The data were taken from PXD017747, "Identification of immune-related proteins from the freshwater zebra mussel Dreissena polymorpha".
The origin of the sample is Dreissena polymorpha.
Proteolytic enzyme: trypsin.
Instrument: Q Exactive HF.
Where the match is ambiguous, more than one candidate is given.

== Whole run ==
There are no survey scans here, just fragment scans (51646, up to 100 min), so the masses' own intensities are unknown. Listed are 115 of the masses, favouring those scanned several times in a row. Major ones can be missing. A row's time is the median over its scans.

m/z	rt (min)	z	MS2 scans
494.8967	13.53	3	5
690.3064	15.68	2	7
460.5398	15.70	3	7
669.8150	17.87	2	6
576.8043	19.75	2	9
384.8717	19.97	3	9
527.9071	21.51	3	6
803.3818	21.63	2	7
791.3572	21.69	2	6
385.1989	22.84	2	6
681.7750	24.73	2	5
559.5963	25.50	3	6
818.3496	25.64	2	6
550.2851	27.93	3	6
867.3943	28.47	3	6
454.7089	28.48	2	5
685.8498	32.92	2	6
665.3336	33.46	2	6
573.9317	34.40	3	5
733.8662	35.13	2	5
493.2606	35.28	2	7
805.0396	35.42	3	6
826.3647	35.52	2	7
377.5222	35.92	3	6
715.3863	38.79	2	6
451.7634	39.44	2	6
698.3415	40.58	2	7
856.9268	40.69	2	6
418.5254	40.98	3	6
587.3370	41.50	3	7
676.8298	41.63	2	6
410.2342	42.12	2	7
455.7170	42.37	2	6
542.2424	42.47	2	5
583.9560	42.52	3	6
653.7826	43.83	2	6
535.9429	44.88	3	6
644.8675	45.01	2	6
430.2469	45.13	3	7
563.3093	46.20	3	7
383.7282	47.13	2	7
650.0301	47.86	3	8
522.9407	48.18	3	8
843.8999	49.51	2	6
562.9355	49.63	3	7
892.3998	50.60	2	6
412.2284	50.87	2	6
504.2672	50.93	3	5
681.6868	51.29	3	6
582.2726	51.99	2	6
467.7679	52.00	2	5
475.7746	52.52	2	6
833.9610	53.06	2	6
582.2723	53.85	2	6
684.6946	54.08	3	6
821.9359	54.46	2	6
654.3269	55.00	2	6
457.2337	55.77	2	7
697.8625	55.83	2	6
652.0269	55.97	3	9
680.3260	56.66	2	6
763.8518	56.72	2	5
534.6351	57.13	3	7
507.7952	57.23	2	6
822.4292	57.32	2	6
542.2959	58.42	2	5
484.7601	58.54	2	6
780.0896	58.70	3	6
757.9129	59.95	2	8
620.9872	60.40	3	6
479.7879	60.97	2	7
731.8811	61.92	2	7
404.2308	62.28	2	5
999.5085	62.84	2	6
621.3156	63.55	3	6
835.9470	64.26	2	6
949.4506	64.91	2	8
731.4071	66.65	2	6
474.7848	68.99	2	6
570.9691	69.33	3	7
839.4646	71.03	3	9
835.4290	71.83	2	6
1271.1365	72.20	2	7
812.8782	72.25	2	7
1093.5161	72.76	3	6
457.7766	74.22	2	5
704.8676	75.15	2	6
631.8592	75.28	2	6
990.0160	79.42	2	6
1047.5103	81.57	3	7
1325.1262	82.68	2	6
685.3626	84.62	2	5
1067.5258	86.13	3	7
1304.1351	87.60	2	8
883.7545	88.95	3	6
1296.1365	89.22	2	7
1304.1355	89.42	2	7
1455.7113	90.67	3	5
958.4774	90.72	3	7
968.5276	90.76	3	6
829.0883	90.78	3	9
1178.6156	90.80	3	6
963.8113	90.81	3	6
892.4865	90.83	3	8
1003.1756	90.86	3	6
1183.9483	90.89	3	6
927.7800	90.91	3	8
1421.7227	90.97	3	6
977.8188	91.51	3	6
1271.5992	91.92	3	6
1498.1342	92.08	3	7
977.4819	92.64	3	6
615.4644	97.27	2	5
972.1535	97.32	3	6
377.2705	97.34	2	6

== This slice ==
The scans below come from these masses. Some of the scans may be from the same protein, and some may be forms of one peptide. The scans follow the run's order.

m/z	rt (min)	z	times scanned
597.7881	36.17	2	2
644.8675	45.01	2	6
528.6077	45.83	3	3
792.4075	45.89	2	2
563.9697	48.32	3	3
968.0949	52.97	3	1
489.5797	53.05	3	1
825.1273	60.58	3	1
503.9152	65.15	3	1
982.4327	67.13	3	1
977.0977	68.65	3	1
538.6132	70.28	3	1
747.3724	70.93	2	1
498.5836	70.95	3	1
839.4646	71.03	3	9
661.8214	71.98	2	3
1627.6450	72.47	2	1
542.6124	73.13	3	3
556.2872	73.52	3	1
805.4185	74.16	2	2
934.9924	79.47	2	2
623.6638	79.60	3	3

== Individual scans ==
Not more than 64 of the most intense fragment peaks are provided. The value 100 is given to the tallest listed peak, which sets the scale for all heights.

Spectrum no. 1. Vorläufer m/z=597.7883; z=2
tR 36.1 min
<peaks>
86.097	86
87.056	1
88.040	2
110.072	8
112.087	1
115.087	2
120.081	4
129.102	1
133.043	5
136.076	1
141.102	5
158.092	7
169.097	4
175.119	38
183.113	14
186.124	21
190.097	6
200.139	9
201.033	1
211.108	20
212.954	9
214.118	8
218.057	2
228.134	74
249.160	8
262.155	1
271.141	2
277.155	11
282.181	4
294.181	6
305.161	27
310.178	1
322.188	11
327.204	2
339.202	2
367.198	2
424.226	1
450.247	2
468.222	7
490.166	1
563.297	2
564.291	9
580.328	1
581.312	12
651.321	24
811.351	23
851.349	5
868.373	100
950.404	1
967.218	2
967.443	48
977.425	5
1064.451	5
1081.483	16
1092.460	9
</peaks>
Top candidate: INVGC(+57.02)SNQFR
How sure: very high
Source protein: Reelin (DPMN_131701, A0A9D4FR46)
Peak identities:
86.097  imm. L/I
87.056  imm. N
112.087  imm. R-17
120.081  imm. F
133.043  imm. C(cam)
158.092  y_1-17
175.119  y_1
186.124  NV-28 internal
200.139  a_2
211.108  b_2-17
214.118  NV internal
228.134  b_2
271.141  NVG internal
305.161  y_2-17
310.178  b_3-17
322.188  y_2
327.204  b_3
367.198  b_4-17
450.247  y_3
564.291  y_4
651.321  y_5
811.351  y_6
851.349  y_7-17
868.373  y_7
967.443  y_8
1064.451  y_9-17
1081.483  y_9

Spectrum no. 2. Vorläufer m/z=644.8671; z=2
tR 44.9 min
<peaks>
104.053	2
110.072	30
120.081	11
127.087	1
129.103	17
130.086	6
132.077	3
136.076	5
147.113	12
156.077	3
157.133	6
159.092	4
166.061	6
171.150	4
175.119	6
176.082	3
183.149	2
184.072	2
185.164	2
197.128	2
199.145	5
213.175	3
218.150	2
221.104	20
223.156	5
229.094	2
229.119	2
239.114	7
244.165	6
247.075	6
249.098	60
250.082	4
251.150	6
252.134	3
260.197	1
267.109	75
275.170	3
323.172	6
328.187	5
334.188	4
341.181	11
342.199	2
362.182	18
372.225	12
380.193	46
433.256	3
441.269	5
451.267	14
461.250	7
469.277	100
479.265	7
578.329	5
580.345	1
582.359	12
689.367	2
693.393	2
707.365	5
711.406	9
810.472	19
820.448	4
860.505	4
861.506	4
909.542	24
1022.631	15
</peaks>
Top candidate: EHIVVELPPGAK
How sure: very high
Source protein: Reelin (DPMN_131701, A0A9D4FR46)
Peak identities:
110.072  imm. H
129.103  y_1-18
130.086  y_1-17
147.113  y_1
171.150  VV-28 internal
199.145  VV internal
218.150  y_2
223.156  HI-28 internal
229.119  VE internal
239.114  a_2
249.098  b_2-18
251.150  HI internal
252.134  PPG internal
267.109  b_2
275.170  y_3
323.172  PPGA internal
328.187  VVE internal
342.199  VEL internal
362.182  b_3-18
372.225  y_4
380.193  b_3
441.269  IVVE internal
451.267  a_4
461.250  b_4-18
469.277  y_5
479.265  b_4
578.329  b_5
580.345  y_11^2
582.359  y_6
689.367  b_6-18
693.393  y_7-18
707.365  b_6
711.406  y_7
810.472  y_8
820.448  b_7
909.542  y_9
1022.631  y_10

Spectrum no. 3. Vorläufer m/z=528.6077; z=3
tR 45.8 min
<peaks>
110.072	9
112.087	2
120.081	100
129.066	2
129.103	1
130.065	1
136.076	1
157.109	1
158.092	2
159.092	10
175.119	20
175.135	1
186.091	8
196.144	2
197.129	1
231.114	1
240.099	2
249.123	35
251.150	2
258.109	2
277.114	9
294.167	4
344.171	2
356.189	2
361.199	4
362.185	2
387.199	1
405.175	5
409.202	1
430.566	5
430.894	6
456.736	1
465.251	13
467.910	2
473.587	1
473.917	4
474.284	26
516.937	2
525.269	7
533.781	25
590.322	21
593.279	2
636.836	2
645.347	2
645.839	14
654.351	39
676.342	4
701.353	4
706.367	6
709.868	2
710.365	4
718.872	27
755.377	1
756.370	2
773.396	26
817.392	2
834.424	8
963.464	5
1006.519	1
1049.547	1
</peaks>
Top candidate: FEQLHRPSDLWR
How sure: very high
Source protein: Reelin (DPMN_131701, A0A9D4FR46)
Peak identities:
110.072  imm. H
112.087  imm. R-17
120.081  imm. F
157.109  y_1-18
158.092  y_1-17
159.092  imm. W
175.119  y_1
240.099  EQ-18 internal
249.123  a_2
251.150  LH internal
258.109  EQ internal
277.114  b_2
294.167  HR internal
344.171  y_2-17
361.199  y_2
387.199  y_6^2
405.175  b_3
456.736  y_7-17^2
465.251  y_7^2
474.284  y_3
525.269  y_8-17^2
533.781  y_8^2
590.322  y_9^2
645.347  y_10-18^2
645.839  y_10-17^2
654.351  y_10^2
676.342  y_5
709.868  y_11-18^2
710.365  y_11-17^2
718.872  y_11^2
755.377  y_6-18
756.370  y_6-17
773.396  y_6

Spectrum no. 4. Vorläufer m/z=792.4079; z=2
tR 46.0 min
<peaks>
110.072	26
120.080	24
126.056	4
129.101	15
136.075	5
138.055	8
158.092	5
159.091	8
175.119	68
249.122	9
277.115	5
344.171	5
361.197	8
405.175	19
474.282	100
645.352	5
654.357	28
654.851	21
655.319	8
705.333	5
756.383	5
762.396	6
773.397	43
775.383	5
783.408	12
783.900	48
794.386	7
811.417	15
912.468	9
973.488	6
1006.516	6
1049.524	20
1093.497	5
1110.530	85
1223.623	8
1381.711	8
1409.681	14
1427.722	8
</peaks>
The same neutral mass as scan 3, at another charge and at about the same time. Shared peaks include scan 3's b_2, b_3, y_1, y_2, y_3, y_6 and y_10^2.
Top candidate: FEQLHRPSDLWR
How sure: very high
Source protein: Reelin (DPMN_131701, A0A9D4FR46)
Peak identities:
110.072  imm. H
120.080  imm. F
158.092  y_1-17
159.091  imm. W
175.119  y_1
249.122  a_2
277.115  b_2
344.171  y_2-17
361.197  y_2
405.175  b_3
474.282  y_3
645.352  y_10-18^2
654.357  y_10^2
655.319  b_5
773.397  y_6
783.408  p-18^2
783.900  p-17^2
794.386  b_6-17
811.417  b_6
912.468  y_7-17
1049.524  y_8-17
1093.497  b_9-17
1110.530  b_9
1223.623  b_10
1409.681  b_11

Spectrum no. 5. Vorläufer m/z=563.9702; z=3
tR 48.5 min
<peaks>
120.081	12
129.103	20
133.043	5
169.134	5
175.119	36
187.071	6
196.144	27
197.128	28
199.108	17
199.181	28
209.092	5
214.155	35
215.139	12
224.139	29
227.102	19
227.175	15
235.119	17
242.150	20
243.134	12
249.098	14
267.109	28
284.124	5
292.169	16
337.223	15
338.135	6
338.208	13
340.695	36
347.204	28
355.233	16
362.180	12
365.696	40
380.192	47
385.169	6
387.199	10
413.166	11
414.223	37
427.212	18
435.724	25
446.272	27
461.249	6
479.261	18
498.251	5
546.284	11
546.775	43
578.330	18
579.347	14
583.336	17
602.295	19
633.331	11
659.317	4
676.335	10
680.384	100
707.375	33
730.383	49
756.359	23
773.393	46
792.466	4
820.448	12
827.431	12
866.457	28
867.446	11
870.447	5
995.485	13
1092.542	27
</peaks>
Relative to scan 2, this peptide measures about 401.17 Da heavier. Recurring here: that scan's b_2, b_3, b_4, b_5, b_6 and b_7. Shifted by that mass: that scan's y_3 to 676.335 (y_6 here), y_4 to 773.393 (y_7 here), y_5 to 870.447 (y_8 here).
Top candidate: EHIVVELPPGAK(+43.01)SDR
How sure: high
Source protein: Reelin (DPMN_131701, A0A9D4FR46)
Peak identities:
175.119  y_1
249.098  b_2-18
267.109  b_2
362.180  b_3-18
380.192  b_3
387.199  y_7^2
427.212  y_8-17^2
435.724  y_8^2
461.249  b_4-18
479.261  b_4
578.330  b_5
602.295  y_5-17
659.317  y_6-17
676.335  y_6
707.375  b_6
756.359  y_7-17
773.393  y_7
792.466  a_7
820.448  b_7
870.447  y_8

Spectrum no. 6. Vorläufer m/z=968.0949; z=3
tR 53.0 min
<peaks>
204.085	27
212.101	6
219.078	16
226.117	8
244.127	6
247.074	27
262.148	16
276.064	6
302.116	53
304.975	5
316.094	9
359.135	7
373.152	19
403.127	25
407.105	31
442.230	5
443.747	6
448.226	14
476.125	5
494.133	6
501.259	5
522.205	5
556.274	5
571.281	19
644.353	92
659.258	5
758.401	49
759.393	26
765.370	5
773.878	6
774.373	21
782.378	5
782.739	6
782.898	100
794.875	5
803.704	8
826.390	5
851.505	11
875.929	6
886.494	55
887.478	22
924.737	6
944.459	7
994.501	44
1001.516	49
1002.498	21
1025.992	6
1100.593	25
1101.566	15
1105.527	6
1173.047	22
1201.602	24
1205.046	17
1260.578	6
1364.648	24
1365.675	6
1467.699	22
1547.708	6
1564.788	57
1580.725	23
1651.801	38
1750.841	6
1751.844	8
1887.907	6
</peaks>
Top candidate: MDC(+57.02)SPNM(+15.99)YHVASEYTVDKNPVWSR
How sure: very high
Source protein: a variant or close relative of Reelin (DPMN_131701, A0A9D4FR46)
Peak identities:
212.101  PN internal
219.078  a_2
244.127  DK internal
247.074  b_2
262.148  y_2
276.064  DC(+57.02) internal
359.135  PNM(+15.99) internal
407.105  b_3
443.747  y_7^2
448.226  y_3
476.125  b_4-18
494.133  b_4
501.259  y_8^2
644.353  y_5
659.258  PNM(+15.99)YH internal
758.401  y_6
782.378  y_13-17^2
826.390  y_14^2
875.929  y_15^2
886.494  y_7
944.459  y_16^2
1001.516  y_8
1025.992  y_17^2
1100.593  y_9
1201.602  y_10
1205.046  y_20^2
1651.801  y_14
1750.841  y_15
1751.844  y_15 13C
1887.907  y_16

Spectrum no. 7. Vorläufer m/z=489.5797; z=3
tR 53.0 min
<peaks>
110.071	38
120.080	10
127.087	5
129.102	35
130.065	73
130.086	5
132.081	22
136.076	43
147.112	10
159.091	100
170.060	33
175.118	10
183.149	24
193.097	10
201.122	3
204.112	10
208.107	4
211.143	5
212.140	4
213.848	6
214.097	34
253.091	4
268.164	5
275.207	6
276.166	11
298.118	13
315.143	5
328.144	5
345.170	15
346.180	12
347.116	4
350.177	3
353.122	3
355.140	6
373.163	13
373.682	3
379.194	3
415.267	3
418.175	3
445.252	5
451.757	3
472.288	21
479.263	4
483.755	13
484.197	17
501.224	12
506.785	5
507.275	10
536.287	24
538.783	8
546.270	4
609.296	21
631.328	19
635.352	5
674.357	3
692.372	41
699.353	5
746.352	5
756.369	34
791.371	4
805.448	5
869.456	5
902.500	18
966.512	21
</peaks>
Top candidate: WWQPLGYGGM(+15.99)KK
How sure: very high
Source protein: Reelin (DPMN_131701, A0A9D4FR46)
Peak identities:
129.102  y_1-18
130.086  y_1-17
136.076  imm. Y
147.112  y_1
159.091  imm. W
268.164  PLG internal
275.207  y_2
345.170  a_2
350.177  y_6^2
373.163  b_2
415.267  y_4-64
451.757  y_9-64^2
472.288  y_5-64
479.263  y_4
483.755  y_9^2
484.197  b_3-17
501.224  b_3
536.287  y_5
635.352  y_6-64
692.372  y_7-64
699.353  y_6
756.369  y_7
869.456  y_8
966.512  y_9

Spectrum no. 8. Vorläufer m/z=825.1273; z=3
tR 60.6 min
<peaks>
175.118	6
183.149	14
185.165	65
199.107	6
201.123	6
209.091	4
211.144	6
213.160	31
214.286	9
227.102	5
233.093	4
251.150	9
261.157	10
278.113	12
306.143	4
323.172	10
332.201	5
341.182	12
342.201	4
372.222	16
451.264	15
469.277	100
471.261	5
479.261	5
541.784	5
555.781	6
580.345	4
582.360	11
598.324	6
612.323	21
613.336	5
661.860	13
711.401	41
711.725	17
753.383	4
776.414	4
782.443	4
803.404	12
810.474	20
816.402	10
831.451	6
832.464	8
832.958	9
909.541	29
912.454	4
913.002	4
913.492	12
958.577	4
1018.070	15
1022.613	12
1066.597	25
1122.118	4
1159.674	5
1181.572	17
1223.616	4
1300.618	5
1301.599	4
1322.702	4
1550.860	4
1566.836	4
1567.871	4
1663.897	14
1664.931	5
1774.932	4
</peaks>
Against scan 2, this peptide measures about 1184.64 Da heavier. Recurring here: that scan's y_4, y_5, y_6, y_7, y_8, y_9, y_10 and y_11^2. Shifted by that mass: that scan's b_4 to 1663.897 (b_15 here).
Top candidate: VIEPPLYTGSKEHIVVELPPGAK
How sure: very high
Source protein: Reelin (DPMN_131701, A0A9D4FR46)
Peak identities:
183.149  PL-28 internal
185.165  a_2
199.107  EP-28 internal
201.123  y_2-17
209.091  EP-18 internal
211.144  PL internal
213.160  b_2
227.102  EP internal
251.150  HI internal
323.172  PPGA internal
342.201  b_3
372.222  y_4
469.277  y_5
471.261  PPLY internal
479.261  EHIV internal
580.345  y_11^2
582.360  y_6
711.401  y_7
810.474  y_8
831.451  y_16^2
832.464  b_15^2
909.541  y_9
913.002  y_17^2
913.492  b_8
1018.070  y_19^2
1022.613  y_10
1066.597  y_20^2
1122.118  y_21-18^2
1159.674  y_11
1663.897  b_15

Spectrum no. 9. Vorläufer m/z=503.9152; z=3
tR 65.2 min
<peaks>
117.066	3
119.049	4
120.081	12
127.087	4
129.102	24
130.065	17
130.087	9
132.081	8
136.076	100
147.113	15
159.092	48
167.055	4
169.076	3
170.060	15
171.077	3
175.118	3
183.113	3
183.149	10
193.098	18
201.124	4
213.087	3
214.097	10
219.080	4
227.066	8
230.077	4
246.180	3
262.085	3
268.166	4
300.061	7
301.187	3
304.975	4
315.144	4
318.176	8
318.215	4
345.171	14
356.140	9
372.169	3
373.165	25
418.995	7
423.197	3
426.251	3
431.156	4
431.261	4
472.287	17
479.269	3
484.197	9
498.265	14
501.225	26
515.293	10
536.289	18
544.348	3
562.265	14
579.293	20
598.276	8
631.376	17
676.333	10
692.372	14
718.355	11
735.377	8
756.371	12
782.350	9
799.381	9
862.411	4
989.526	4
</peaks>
Compared with scan 7, this peptide measures about 43.01 Da heavier. Recurring here: that scan's b_2, b_3 and y_1. Shifted by that mass: that scan's y_2 to 318.215, y_5 to 579.293, y_7 to 799.381.
Top candidate: WWQPLGYGGM(+15.99)K(+43.01)K
How sure: high
Source protein: Reelin (DPMN_131701, A0A9D4FR46)
Peak identities:
129.102  y_1-18
130.087  y_1-17
136.076  imm. Y
147.113  y_1
159.092  imm. W
262.085  GGM(+15.99) internal
268.166  PLG internal
301.187  y_2-17
315.144  WQ internal
318.215  y_2
345.171  a_2
373.165  b_2
484.197  b_3-17
501.225  b_3
515.293  y_5-64
562.265  y_5-17
579.293  y_5
598.276  b_4
735.377  y_7-64
782.350  y_7-17
799.381  y_7

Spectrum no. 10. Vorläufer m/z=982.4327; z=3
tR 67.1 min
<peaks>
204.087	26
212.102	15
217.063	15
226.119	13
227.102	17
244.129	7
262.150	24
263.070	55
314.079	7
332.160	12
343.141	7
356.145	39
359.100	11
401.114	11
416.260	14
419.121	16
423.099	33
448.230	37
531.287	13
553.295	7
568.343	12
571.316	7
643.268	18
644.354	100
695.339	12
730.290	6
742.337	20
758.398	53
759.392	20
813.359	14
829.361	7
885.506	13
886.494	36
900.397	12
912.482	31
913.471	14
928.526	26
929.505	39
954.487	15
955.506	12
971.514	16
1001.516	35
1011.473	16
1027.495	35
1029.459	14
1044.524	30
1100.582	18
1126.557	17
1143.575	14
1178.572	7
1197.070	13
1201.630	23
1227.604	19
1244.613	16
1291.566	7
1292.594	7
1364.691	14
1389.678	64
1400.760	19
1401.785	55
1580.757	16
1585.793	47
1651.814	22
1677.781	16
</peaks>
Top candidate: no reliable match

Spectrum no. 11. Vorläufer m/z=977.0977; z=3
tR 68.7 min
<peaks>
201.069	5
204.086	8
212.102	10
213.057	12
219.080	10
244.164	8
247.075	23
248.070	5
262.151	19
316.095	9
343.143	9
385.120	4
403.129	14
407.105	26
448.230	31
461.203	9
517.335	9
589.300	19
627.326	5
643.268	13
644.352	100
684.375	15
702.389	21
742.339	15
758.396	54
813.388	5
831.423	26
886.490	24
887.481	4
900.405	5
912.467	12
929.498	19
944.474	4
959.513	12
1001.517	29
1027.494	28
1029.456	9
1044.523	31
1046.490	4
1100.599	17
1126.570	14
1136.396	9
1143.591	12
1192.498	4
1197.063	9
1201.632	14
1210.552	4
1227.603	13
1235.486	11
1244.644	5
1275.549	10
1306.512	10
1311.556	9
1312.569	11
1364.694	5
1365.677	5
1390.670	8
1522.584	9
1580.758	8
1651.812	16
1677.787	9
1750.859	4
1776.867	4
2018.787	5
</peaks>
Top candidate: no peptide assigned

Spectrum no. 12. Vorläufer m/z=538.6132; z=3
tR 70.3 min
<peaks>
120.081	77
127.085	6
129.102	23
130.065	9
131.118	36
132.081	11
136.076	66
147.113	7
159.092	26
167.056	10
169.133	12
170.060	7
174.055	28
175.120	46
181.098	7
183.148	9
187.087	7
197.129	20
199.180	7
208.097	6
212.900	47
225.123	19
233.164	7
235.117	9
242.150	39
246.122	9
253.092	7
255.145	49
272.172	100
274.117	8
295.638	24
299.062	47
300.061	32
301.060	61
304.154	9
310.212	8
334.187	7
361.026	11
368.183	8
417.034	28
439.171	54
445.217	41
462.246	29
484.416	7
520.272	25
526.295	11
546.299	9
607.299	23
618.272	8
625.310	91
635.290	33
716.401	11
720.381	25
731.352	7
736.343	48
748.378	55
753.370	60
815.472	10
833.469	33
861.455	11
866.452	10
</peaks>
Top candidate: WDHPVLLQYW(+3.99)PR
How sure: high
Source protein: Reelin (DPMN_131701, A0A9D4FR46)
Peak identities:
136.076  imm. Y
159.092  imm. W
169.133  PV-28 internal
175.120  y_1
197.129  PV internal
235.117  HP internal
242.150  LQ internal
253.092  DH internal
255.145  y_2-17
272.172  y_2
274.117  a_2
310.212  PVL internal
334.187  HPV internal
439.171  b_3
445.217  y_3-17
462.246  y_3
607.299  y_4-18
625.310  y_4
635.290  b_5
720.381  a_6
736.343  y_5-17
748.378  b_6
753.370  y_5
833.469  a_7
861.455  b_7
866.452  y_6

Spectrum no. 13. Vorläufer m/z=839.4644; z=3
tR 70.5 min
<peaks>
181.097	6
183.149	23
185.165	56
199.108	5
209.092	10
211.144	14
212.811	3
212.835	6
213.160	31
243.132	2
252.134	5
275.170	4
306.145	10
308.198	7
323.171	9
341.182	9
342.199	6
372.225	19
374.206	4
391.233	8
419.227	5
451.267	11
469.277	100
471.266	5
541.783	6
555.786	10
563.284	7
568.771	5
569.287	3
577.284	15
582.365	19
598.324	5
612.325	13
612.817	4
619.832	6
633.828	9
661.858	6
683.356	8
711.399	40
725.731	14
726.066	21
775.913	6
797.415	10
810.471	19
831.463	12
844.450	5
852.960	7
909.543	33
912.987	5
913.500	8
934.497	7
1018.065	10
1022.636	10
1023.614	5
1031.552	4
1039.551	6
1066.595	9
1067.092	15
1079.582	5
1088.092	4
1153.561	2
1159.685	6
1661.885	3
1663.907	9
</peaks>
Relative to scan 8, this peptide measures about 43.01 Da heavier. Recurring here: that scan's y_4, y_5, y_6, y_7, y_8, y_9, y_10 and y_11. Shifted by that mass, divided by the ion's charge: that scan's y_16^2 to 852.960, y_17^2 to 934.497, y_20^2 to 1088.092.
Top candidate: VIEPPLYTGSK(+43.01)EHIVVELPPGAK
How sure: high
Source protein: Reelin (DPMN_131701, A0A9D4FR46)
Peak identities:
183.149  PL-28 internal
185.165  a_2
211.144  PL internal
213.160  b_2
243.132  IE internal
252.134  PPG internal
275.170  y_3
308.198  PPL internal
323.171  PPGA internal
342.199  b_3
372.225  y_4
374.206  PLY internal
469.277  y_5
582.365  y_6
711.399  y_7
725.731  y_20^3
726.066  y_20^3 13C
810.471  y_8
844.450  y_16-17^2
852.960  y_16^2
909.543  y_9
913.500  b_8
934.497  y_17^2
1022.636  y_10
1039.551  y_19^2
1079.582  y_20-17^2
1088.092  y_20^2
1159.685  y_11

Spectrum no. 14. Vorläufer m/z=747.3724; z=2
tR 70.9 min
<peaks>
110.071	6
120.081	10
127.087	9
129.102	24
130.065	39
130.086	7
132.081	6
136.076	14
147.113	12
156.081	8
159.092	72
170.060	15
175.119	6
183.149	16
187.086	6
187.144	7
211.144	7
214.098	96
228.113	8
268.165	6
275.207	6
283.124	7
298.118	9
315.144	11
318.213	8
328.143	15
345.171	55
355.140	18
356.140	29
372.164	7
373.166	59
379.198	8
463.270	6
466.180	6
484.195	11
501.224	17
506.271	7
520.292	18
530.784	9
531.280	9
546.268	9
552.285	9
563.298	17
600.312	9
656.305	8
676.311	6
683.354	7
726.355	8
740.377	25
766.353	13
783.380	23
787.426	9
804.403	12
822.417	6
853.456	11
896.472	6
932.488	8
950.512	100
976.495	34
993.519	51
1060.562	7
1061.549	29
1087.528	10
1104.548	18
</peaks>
Compared with scan 9, the neutral mass is about 15.99 Da lighter. Recurring here: scan 9's b_2, b_3, y_1 and y_2. Shifted by that mass: that scan's y_5 to 563.298, y_7 to 783.380.
Top candidate: WWQPLGYGGMK(+43.01)K
How sure: high
Source protein: Reelin (DPMN_131701, A0A9D4FR46)
Peak identities:
129.102  y_1-18
130.086  y_1-17
136.076  imm. Y
147.113  y_1
159.092  imm. W
268.165  PLG internal
318.213  y_2
345.171  a_2
373.166  b_2
484.195  b_3-17
501.224  b_3
506.271  y_4
546.268  y_5-17
563.298  y_5
726.355  y_6
766.353  y_7-17
783.380  y_7
896.472  y_8
976.495  y_9-17
993.519  y_9
1104.548  y_10-17

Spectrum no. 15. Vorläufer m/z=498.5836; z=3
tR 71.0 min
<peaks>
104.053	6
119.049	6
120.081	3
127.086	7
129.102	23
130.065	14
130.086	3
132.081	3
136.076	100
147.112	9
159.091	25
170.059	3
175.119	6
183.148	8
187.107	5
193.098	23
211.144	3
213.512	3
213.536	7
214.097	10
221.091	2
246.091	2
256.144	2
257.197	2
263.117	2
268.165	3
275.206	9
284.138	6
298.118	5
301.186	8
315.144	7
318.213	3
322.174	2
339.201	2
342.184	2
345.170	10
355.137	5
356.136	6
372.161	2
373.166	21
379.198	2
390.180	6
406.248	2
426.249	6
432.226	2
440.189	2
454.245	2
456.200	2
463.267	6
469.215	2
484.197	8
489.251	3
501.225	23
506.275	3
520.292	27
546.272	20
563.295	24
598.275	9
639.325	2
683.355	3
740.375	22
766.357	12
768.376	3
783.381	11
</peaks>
The same neutral mass and time as scan 14, whose b_2, b_3, y_2, y_4, y_5 and y_7 recur. So this is probably the same peptide, though this scan can't settle it alone.
Top candidate: not identified

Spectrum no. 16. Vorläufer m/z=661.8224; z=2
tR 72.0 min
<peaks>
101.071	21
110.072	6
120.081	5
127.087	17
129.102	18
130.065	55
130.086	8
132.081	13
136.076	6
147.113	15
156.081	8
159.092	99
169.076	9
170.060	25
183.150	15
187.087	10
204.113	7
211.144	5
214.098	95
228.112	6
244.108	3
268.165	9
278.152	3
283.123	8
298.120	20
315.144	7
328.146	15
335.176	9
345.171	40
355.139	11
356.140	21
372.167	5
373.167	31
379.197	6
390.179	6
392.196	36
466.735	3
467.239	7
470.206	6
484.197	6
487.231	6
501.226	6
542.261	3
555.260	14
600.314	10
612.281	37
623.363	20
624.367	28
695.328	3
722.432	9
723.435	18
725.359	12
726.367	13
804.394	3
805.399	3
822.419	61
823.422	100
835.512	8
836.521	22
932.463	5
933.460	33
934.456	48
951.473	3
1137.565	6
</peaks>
Compared with scan 7, the neutral mass is about 144.09 Da lighter. Shared peaks include that scan's b_2, b_3 and y_1. Shifted by that mass: that scan's y_4 to 335.176 (y_3 here), y_5 to 392.196 (y_4 here), y_6 to 555.260 (y_5 here), y_7 to 612.281 (y_6 here), y_8 to 725.359 (y_7 here).
Top candidate: WWQPLGYGGMK
How sure: very high
Source protein: Reelin (DPMN_131701, A0A9D4FR46)
Peak identities:
101.071  imm. Q
129.102  y_1-18
130.086  y_1-17
136.076  imm. Y
147.113  y_1
159.092  imm. W
268.165  PLG internal
278.152  y_2
335.176  y_3
345.171  a_2
373.167  b_2
392.196  y_4
484.197  b_3-17
501.226  b_3
555.260  y_5
612.281  y_6
725.359  y_7
805.399  y_8-17
822.419  y_8

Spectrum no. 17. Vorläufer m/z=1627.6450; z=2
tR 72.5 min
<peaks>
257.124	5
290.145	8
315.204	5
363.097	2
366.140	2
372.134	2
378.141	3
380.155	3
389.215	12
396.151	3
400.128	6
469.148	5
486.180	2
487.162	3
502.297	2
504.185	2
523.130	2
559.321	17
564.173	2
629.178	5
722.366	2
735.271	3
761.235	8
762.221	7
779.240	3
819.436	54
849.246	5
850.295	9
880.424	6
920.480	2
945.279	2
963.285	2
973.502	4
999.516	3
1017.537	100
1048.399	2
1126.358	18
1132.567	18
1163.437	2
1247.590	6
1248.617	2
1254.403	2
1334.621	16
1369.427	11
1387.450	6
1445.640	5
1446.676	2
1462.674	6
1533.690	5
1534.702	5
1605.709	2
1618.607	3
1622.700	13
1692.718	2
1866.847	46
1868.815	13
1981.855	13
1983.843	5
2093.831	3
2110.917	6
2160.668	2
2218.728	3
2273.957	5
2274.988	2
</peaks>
Top candidate: QGAC(+57.02)SC(+57.02)DSNYEDPFC(+57.02)QSDDPTPYGIVDR picked at isotope +1
How sure: very high
Source protein: Reelin (DPMN_131701, A0A9D4FR46)
Peak identities:
257.124  b_3
290.145  y_2
363.097  SC(+57.02)D internal
389.215  y_3
400.128  b_4-17
486.180  b_5-18
487.162  b_5-17
502.297  y_4
504.185  b_5
523.130  C(+57.02)SC(+57.02)D internal
559.321  y_5
735.271  PFC(+57.02)QSD internal
761.235  b_7-18
762.221  b_7-17
779.240  b_7
819.436  y_7
849.246  b_8-17
920.480  y_8
963.285  b_9-17
999.516  y_9-18
1017.537  y_9
1126.358  b_10-17
1132.567  y_10
1247.590  y_11
1254.403  b_11-18
1334.621  y_12
1369.427  b_12-18
1387.450  b_12
1445.640  y_13-17
1462.674  y_13
1618.607  p-17^2
1622.700  y_14
1866.847  y_16
1981.855  y_17
2110.917  y_18
2218.728  b_19-18
2273.957  y_19

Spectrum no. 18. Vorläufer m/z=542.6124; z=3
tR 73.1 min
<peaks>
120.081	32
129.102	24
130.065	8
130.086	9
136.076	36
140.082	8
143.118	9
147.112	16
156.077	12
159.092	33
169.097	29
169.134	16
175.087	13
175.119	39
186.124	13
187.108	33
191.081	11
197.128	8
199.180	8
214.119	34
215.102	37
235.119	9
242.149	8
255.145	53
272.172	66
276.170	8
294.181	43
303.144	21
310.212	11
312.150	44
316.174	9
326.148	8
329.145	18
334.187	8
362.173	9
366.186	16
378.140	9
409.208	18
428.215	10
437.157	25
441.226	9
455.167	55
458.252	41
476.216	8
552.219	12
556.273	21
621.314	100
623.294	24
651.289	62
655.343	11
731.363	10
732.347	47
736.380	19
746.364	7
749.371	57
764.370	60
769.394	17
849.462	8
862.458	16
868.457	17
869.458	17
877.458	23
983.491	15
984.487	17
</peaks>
Top candidate: W(+15.99)DHPVLLQYWPR
How sure: low
Lower-ranked matches: WDH(+15.99)PVLLQYWPR (very low)
Source protein: Reelin (DPMN_131701, A0A9D4FR46), if the peptide is right
Peak identities (best match):
136.076  imm. Y
159.092  imm. W
169.134  PV-28 internal
175.087  a_1
175.119  y_1
197.128  PV internal
235.119  HP internal
242.149  LQ internal
255.145  y_2-17
272.172  y_2
310.212  PVL internal
326.148  b_5^2
334.187  HPV internal
437.157  b_3-18
441.226  y_3-17
455.167  b_3
458.252  y_3
552.219  b_4
621.314  y_4
623.294  a_5
651.289  b_5
732.347  y_5-17
736.380  a_6
746.364  b_6-18
749.371  y_5
764.370  b_6
849.462  a_7
862.458  y_6
877.458  b_7

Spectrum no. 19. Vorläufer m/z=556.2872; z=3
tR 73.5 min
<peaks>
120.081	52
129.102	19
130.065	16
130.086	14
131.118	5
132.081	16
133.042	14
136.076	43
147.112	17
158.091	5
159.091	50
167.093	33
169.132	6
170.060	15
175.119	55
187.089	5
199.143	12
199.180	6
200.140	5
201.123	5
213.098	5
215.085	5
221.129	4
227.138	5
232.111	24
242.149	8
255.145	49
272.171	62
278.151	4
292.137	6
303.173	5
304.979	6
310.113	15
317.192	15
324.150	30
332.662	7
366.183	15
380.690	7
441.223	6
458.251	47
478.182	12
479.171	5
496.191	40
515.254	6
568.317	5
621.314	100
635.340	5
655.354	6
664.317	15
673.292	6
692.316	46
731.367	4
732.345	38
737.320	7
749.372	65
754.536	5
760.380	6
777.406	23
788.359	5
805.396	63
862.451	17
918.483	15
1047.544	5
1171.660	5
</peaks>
Top candidate: WDH(+57.02)PVLLQYWPR
How sure: moderate
Source protein: Reelin (DPMN_131701, A0A9D4FR46), if the peptide is right
Peak identities:
136.076  imm. Y
158.091  y_1-17
159.091  imm. W
175.119  y_1
242.149  LQ internal
255.145  y_2-17
272.171  y_2
292.137  H(+57.02)P internal
310.113  DH(+57.02) internal
441.223  y_3-17
458.251  y_3
478.182  b_3-18
496.191  b_3
621.314  y_4
664.317  a_5
692.316  b_5
732.345  y_5-17
749.372  y_5
777.406  a_6
805.396  b_6
862.451  y_6
918.483  b_7
1171.660  y_9

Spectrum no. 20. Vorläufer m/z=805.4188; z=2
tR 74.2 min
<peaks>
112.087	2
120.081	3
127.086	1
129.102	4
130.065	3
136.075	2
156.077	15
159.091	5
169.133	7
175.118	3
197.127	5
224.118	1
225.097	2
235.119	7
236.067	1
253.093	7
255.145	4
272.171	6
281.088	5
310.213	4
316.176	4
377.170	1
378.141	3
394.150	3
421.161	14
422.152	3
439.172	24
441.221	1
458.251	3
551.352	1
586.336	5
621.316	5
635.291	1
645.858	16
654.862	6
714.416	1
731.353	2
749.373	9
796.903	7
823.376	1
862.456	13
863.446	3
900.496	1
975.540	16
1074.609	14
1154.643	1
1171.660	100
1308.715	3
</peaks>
Compared with scan 12, this peptide measures about 3.99 Da lighter. Shared peaks include that scan's b_3, b_5, y_1 and y_2. Moved by the same mass: that scan's y_3 to 458.251, y_4 to 621.316, y_5 to 749.373, y_6 to 862.456.
Top candidate: WDHPVLLQYWPR
How sure: very high
Source protein: Reelin (DPMN_131701, A0A9D4FR46)
Peak identities:
112.087  imm. R-17
136.075  imm. Y
159.091  imm. W
169.133  PV-28 internal
175.118  y_1
197.127  PV internal
225.097  DH-28 internal
235.119  HP internal
253.093  DH internal
255.145  y_2-17
272.171  y_2
310.213  PVL internal
421.161  b_3-18
439.172  b_3
441.221  y_3-17
458.251  y_3
551.352  PVLLQ internal
586.336  y_9^2
621.316  y_4
635.291  b_5
654.862  y_10^2
714.416  PVLLQY internal
749.373  y_5
796.903  p-17^2
862.456  y_6
975.540  y_7
1074.609  y_8
1154.643  y_9-17
1171.660  y_9
1308.715  y_10

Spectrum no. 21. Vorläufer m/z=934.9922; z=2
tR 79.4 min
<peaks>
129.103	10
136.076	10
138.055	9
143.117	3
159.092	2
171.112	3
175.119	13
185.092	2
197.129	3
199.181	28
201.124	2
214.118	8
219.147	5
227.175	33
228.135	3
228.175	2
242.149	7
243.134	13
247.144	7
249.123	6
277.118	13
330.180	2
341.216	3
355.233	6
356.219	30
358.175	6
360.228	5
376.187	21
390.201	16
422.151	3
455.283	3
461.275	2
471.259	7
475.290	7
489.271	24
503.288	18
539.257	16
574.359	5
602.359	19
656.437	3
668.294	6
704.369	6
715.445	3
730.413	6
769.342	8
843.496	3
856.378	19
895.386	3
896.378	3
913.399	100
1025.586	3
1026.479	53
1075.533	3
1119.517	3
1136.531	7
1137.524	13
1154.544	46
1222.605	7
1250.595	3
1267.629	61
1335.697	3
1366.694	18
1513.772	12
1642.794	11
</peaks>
Top candidate: IIEFVLQIGSTESNYR
How sure: very high
Source protein: Reelin (DPMN_131701, A0A9D4FR46)
Peak identities:
136.076  imm. Y
143.117  IG-28 internal
171.112  IG internal
175.119  y_1
199.181  a_2
219.147  FV-28 internal
227.175  b_2
242.149  LQ internal
243.134  IE internal
247.144  FV internal
249.123  EF-28 internal
277.118  EF internal
341.216  VLQ internal
355.233  LQI internal
356.219  b_3
358.175  EFV-18 internal
360.228  FVL internal
376.187  EFV internal
390.201  IEF internal
475.290  a_4
489.271  IEFV internal
503.288  b_4
539.257  y_4
574.359  a_5
602.359  b_5
668.294  y_5
715.445  b_6
769.342  y_6
843.496  b_7
856.378  y_7
895.386  y_8-18
896.378  y_8-17
913.399  y_8
1026.479  y_9
1136.531  y_10-18
1137.524  y_10-17
1154.544  y_10
1250.595  y_11-17
1267.629  y_11
1366.694  y_12
1513.772  y_13
1642.794  y_14
Probable second peptide in the scan: C(+57.02)FNILFDVIDTNKDR/2 at m/z 935.46, with b_3 422.151, y_9 1075.533, y_10 1222.605, y_11 1335.697

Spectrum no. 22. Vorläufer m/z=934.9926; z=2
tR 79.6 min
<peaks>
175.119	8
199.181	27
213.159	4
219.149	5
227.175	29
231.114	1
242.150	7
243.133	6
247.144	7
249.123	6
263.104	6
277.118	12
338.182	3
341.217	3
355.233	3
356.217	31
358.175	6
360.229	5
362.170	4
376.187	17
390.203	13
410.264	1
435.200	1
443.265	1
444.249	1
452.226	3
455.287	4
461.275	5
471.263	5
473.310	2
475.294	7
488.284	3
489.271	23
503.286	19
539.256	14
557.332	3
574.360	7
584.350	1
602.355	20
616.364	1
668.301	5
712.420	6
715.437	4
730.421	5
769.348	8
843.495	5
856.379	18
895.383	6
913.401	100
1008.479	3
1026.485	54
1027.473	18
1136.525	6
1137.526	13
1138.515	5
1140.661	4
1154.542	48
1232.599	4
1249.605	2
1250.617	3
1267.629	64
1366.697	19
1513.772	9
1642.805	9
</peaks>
The same precursor as scan 21 and at about the same time. Shared peaks include scan 21's y_7, y_8, y_9, y_10, y_11, y_12, y_13 and y_14.
Top candidate: IIEFVLQIGSTESNYR
How sure: very high
Source protein: Reelin (DPMN_131701, A0A9D4FR46)
Peak identities:
175.119  y_1
199.181  a_2
213.159  VL internal
219.149  FV-28 internal
227.175  b_2
242.150  LQ internal
243.133  IE internal
247.144  FV internal
249.123  EF-28 internal
277.118  EF internal
338.182  y_2
341.217  VLQ internal
355.233  LQI internal
356.217  b_3
358.175  EFV-18 internal
360.229  FVL internal
376.187  EFV internal
390.203  IEF internal
435.200  y_3-17
452.226  y_3
475.294  a_4
488.284  FVLQ internal
489.271  IEFV internal
503.286  b_4
539.256  y_4
574.360  a_5
584.350  b_5-18
602.355  b_5
668.301  y_5
715.437  b_6
769.348  y_6
843.495  b_7
856.379  y_7
895.383  y_8-18
913.401  y_8
1008.479  y_9-18
1026.485  y_9
1136.525  y_10-18
1137.526  y_10-17
1154.542  y_10
1267.629  y_11
1366.697  y_12
1513.772  y_13
1642.805  y_14

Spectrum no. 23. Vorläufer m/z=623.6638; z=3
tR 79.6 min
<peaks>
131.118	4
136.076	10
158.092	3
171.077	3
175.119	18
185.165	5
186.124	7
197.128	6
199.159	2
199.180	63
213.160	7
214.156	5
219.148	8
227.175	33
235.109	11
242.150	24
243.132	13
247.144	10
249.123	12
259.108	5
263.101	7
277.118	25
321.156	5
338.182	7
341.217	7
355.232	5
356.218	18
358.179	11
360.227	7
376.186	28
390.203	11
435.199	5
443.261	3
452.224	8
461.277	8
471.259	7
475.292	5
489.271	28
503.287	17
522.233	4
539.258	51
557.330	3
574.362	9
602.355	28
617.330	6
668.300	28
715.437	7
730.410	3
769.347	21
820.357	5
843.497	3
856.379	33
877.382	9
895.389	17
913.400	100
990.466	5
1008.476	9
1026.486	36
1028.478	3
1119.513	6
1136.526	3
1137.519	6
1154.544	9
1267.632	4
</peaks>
The same neutral mass as scan 21, at another charge and at about the same time. Recurring here: that scan's y_4, y_5, y_6, y_7, y_8, y_9, y_10 and y_11.
Top candidate: IIEFVLQIGSTESNYR
How sure: very high
Source protein: Reelin (DPMN_131701, A0A9D4FR46)
Peak identities:
136.076  imm. Y
158.092  y_1-17
175.119  y_1
185.165  VL-28 internal
199.180  a_2
213.160  VL internal
214.156  LQ-28 internal
219.148  FV-28 internal
227.175  b_2
242.150  LQ internal
243.132  IE internal
247.144  FV internal
249.123  EF-28 internal
259.108  EF-18 internal
277.118  EF internal
321.156  y_2-17
338.182  y_2
341.217  VLQ internal
355.232  LQI internal
356.218  b_3
358.179  EFV-18 internal
360.227  FVL internal
376.186  EFV internal
390.203  IEF internal
435.199  y_3-17
452.224  y_3
475.292  a_4
489.271  IEFV internal
503.287  b_4
522.233  y_4-17
539.258  y_4
574.362  a_5
602.355  b_5
668.300  y_5
715.437  b_6
769.347  y_6
843.497  b_7
856.379  y_7
895.389  y_8-18
913.400  y_8
1008.476  y_9-18
1026.486  y_9
1136.526  y_10-18
1137.519  y_10-17
1154.544  y_10
1267.632  y_11

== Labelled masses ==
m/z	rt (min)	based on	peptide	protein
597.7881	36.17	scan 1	INVGC(+57.02)SNQFR	Reelin (A0A9D4FR46)
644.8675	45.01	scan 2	EHIVVELPPGAK	Reelin (A0A9D4FR46)
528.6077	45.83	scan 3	FEQLHRPSDLWR	Reelin (A0A9D4FR46)
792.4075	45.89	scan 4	FEQLHRPSDLWR	Reelin (A0A9D4FR46)
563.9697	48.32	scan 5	EHIVVELPPGAK(+43.01)SDR	Reelin (A0A9D4FR46)
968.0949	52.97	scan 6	MDC(+57.02)SPNM(+15.99)YHVASEYTVDKNPVWSR	a variant or close relative of Reelin (A0A9D4FR46)
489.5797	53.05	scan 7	WWQPLGYGGM(+15.99)KK	Reelin (A0A9D4FR46)
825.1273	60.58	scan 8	VIEPPLYTGSKEHIVVELPPGAK	Reelin (A0A9D4FR46)
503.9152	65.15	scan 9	WWQPLGYGGM(+15.99)K(+43.01)K	Reelin (A0A9D4FR46)
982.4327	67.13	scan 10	unlabelled	-
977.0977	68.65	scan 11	unlabelled	-
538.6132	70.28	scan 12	WDHPVLLQYW(+3.99)PR	Reelin (A0A9D4FR46)
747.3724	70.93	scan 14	WWQPLGYGGMK(+43.01)K	Reelin (A0A9D4FR46)
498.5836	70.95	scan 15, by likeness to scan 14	WWQPLGYGGMK(+43.01)K	Reelin (A0A9D4FR46)
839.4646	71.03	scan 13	VIEPPLYTGSK(+43.01)EHIVVELPPGAK	Reelin (A0A9D4FR46)
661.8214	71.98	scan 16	WWQPLGYGGMK	Reelin (A0A9D4FR46)
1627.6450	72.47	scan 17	QGAC(+57.02)SC(+57.02)DSNYEDPFC(+57.02)QSDDPTPYGIVDR picked at isotope +1	Reelin (A0A9D4FR46)
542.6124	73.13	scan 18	W(+15.99)DHPVLLQYWPR (uncertain)	Reelin (A0A9D4FR46), if the peptide is right
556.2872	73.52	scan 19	WDH(+57.02)PVLLQYWPR (uncertain)	Reelin (A0A9D4FR46), if the peptide is right
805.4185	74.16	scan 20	WDHPVLLQYWPR	Reelin (A0A9D4FR46)
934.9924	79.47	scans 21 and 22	IIEFVLQIGSTESNYR	Reelin (A0A9D4FR46)
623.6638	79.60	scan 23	IIEFVLQIGSTESNYR	Reelin (A0A9D4FR46)

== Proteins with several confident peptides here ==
- Scans 1, 2, 3, 4, 5, 6, 7, 8, 9, 12, 13, 14, 16, 17, 20, 21, 22 and 23: 11 peptides of Reelin (DPMN_131701, A0A9D4FR46) or of its close relatives. Scans 18 and 19 may belong here too.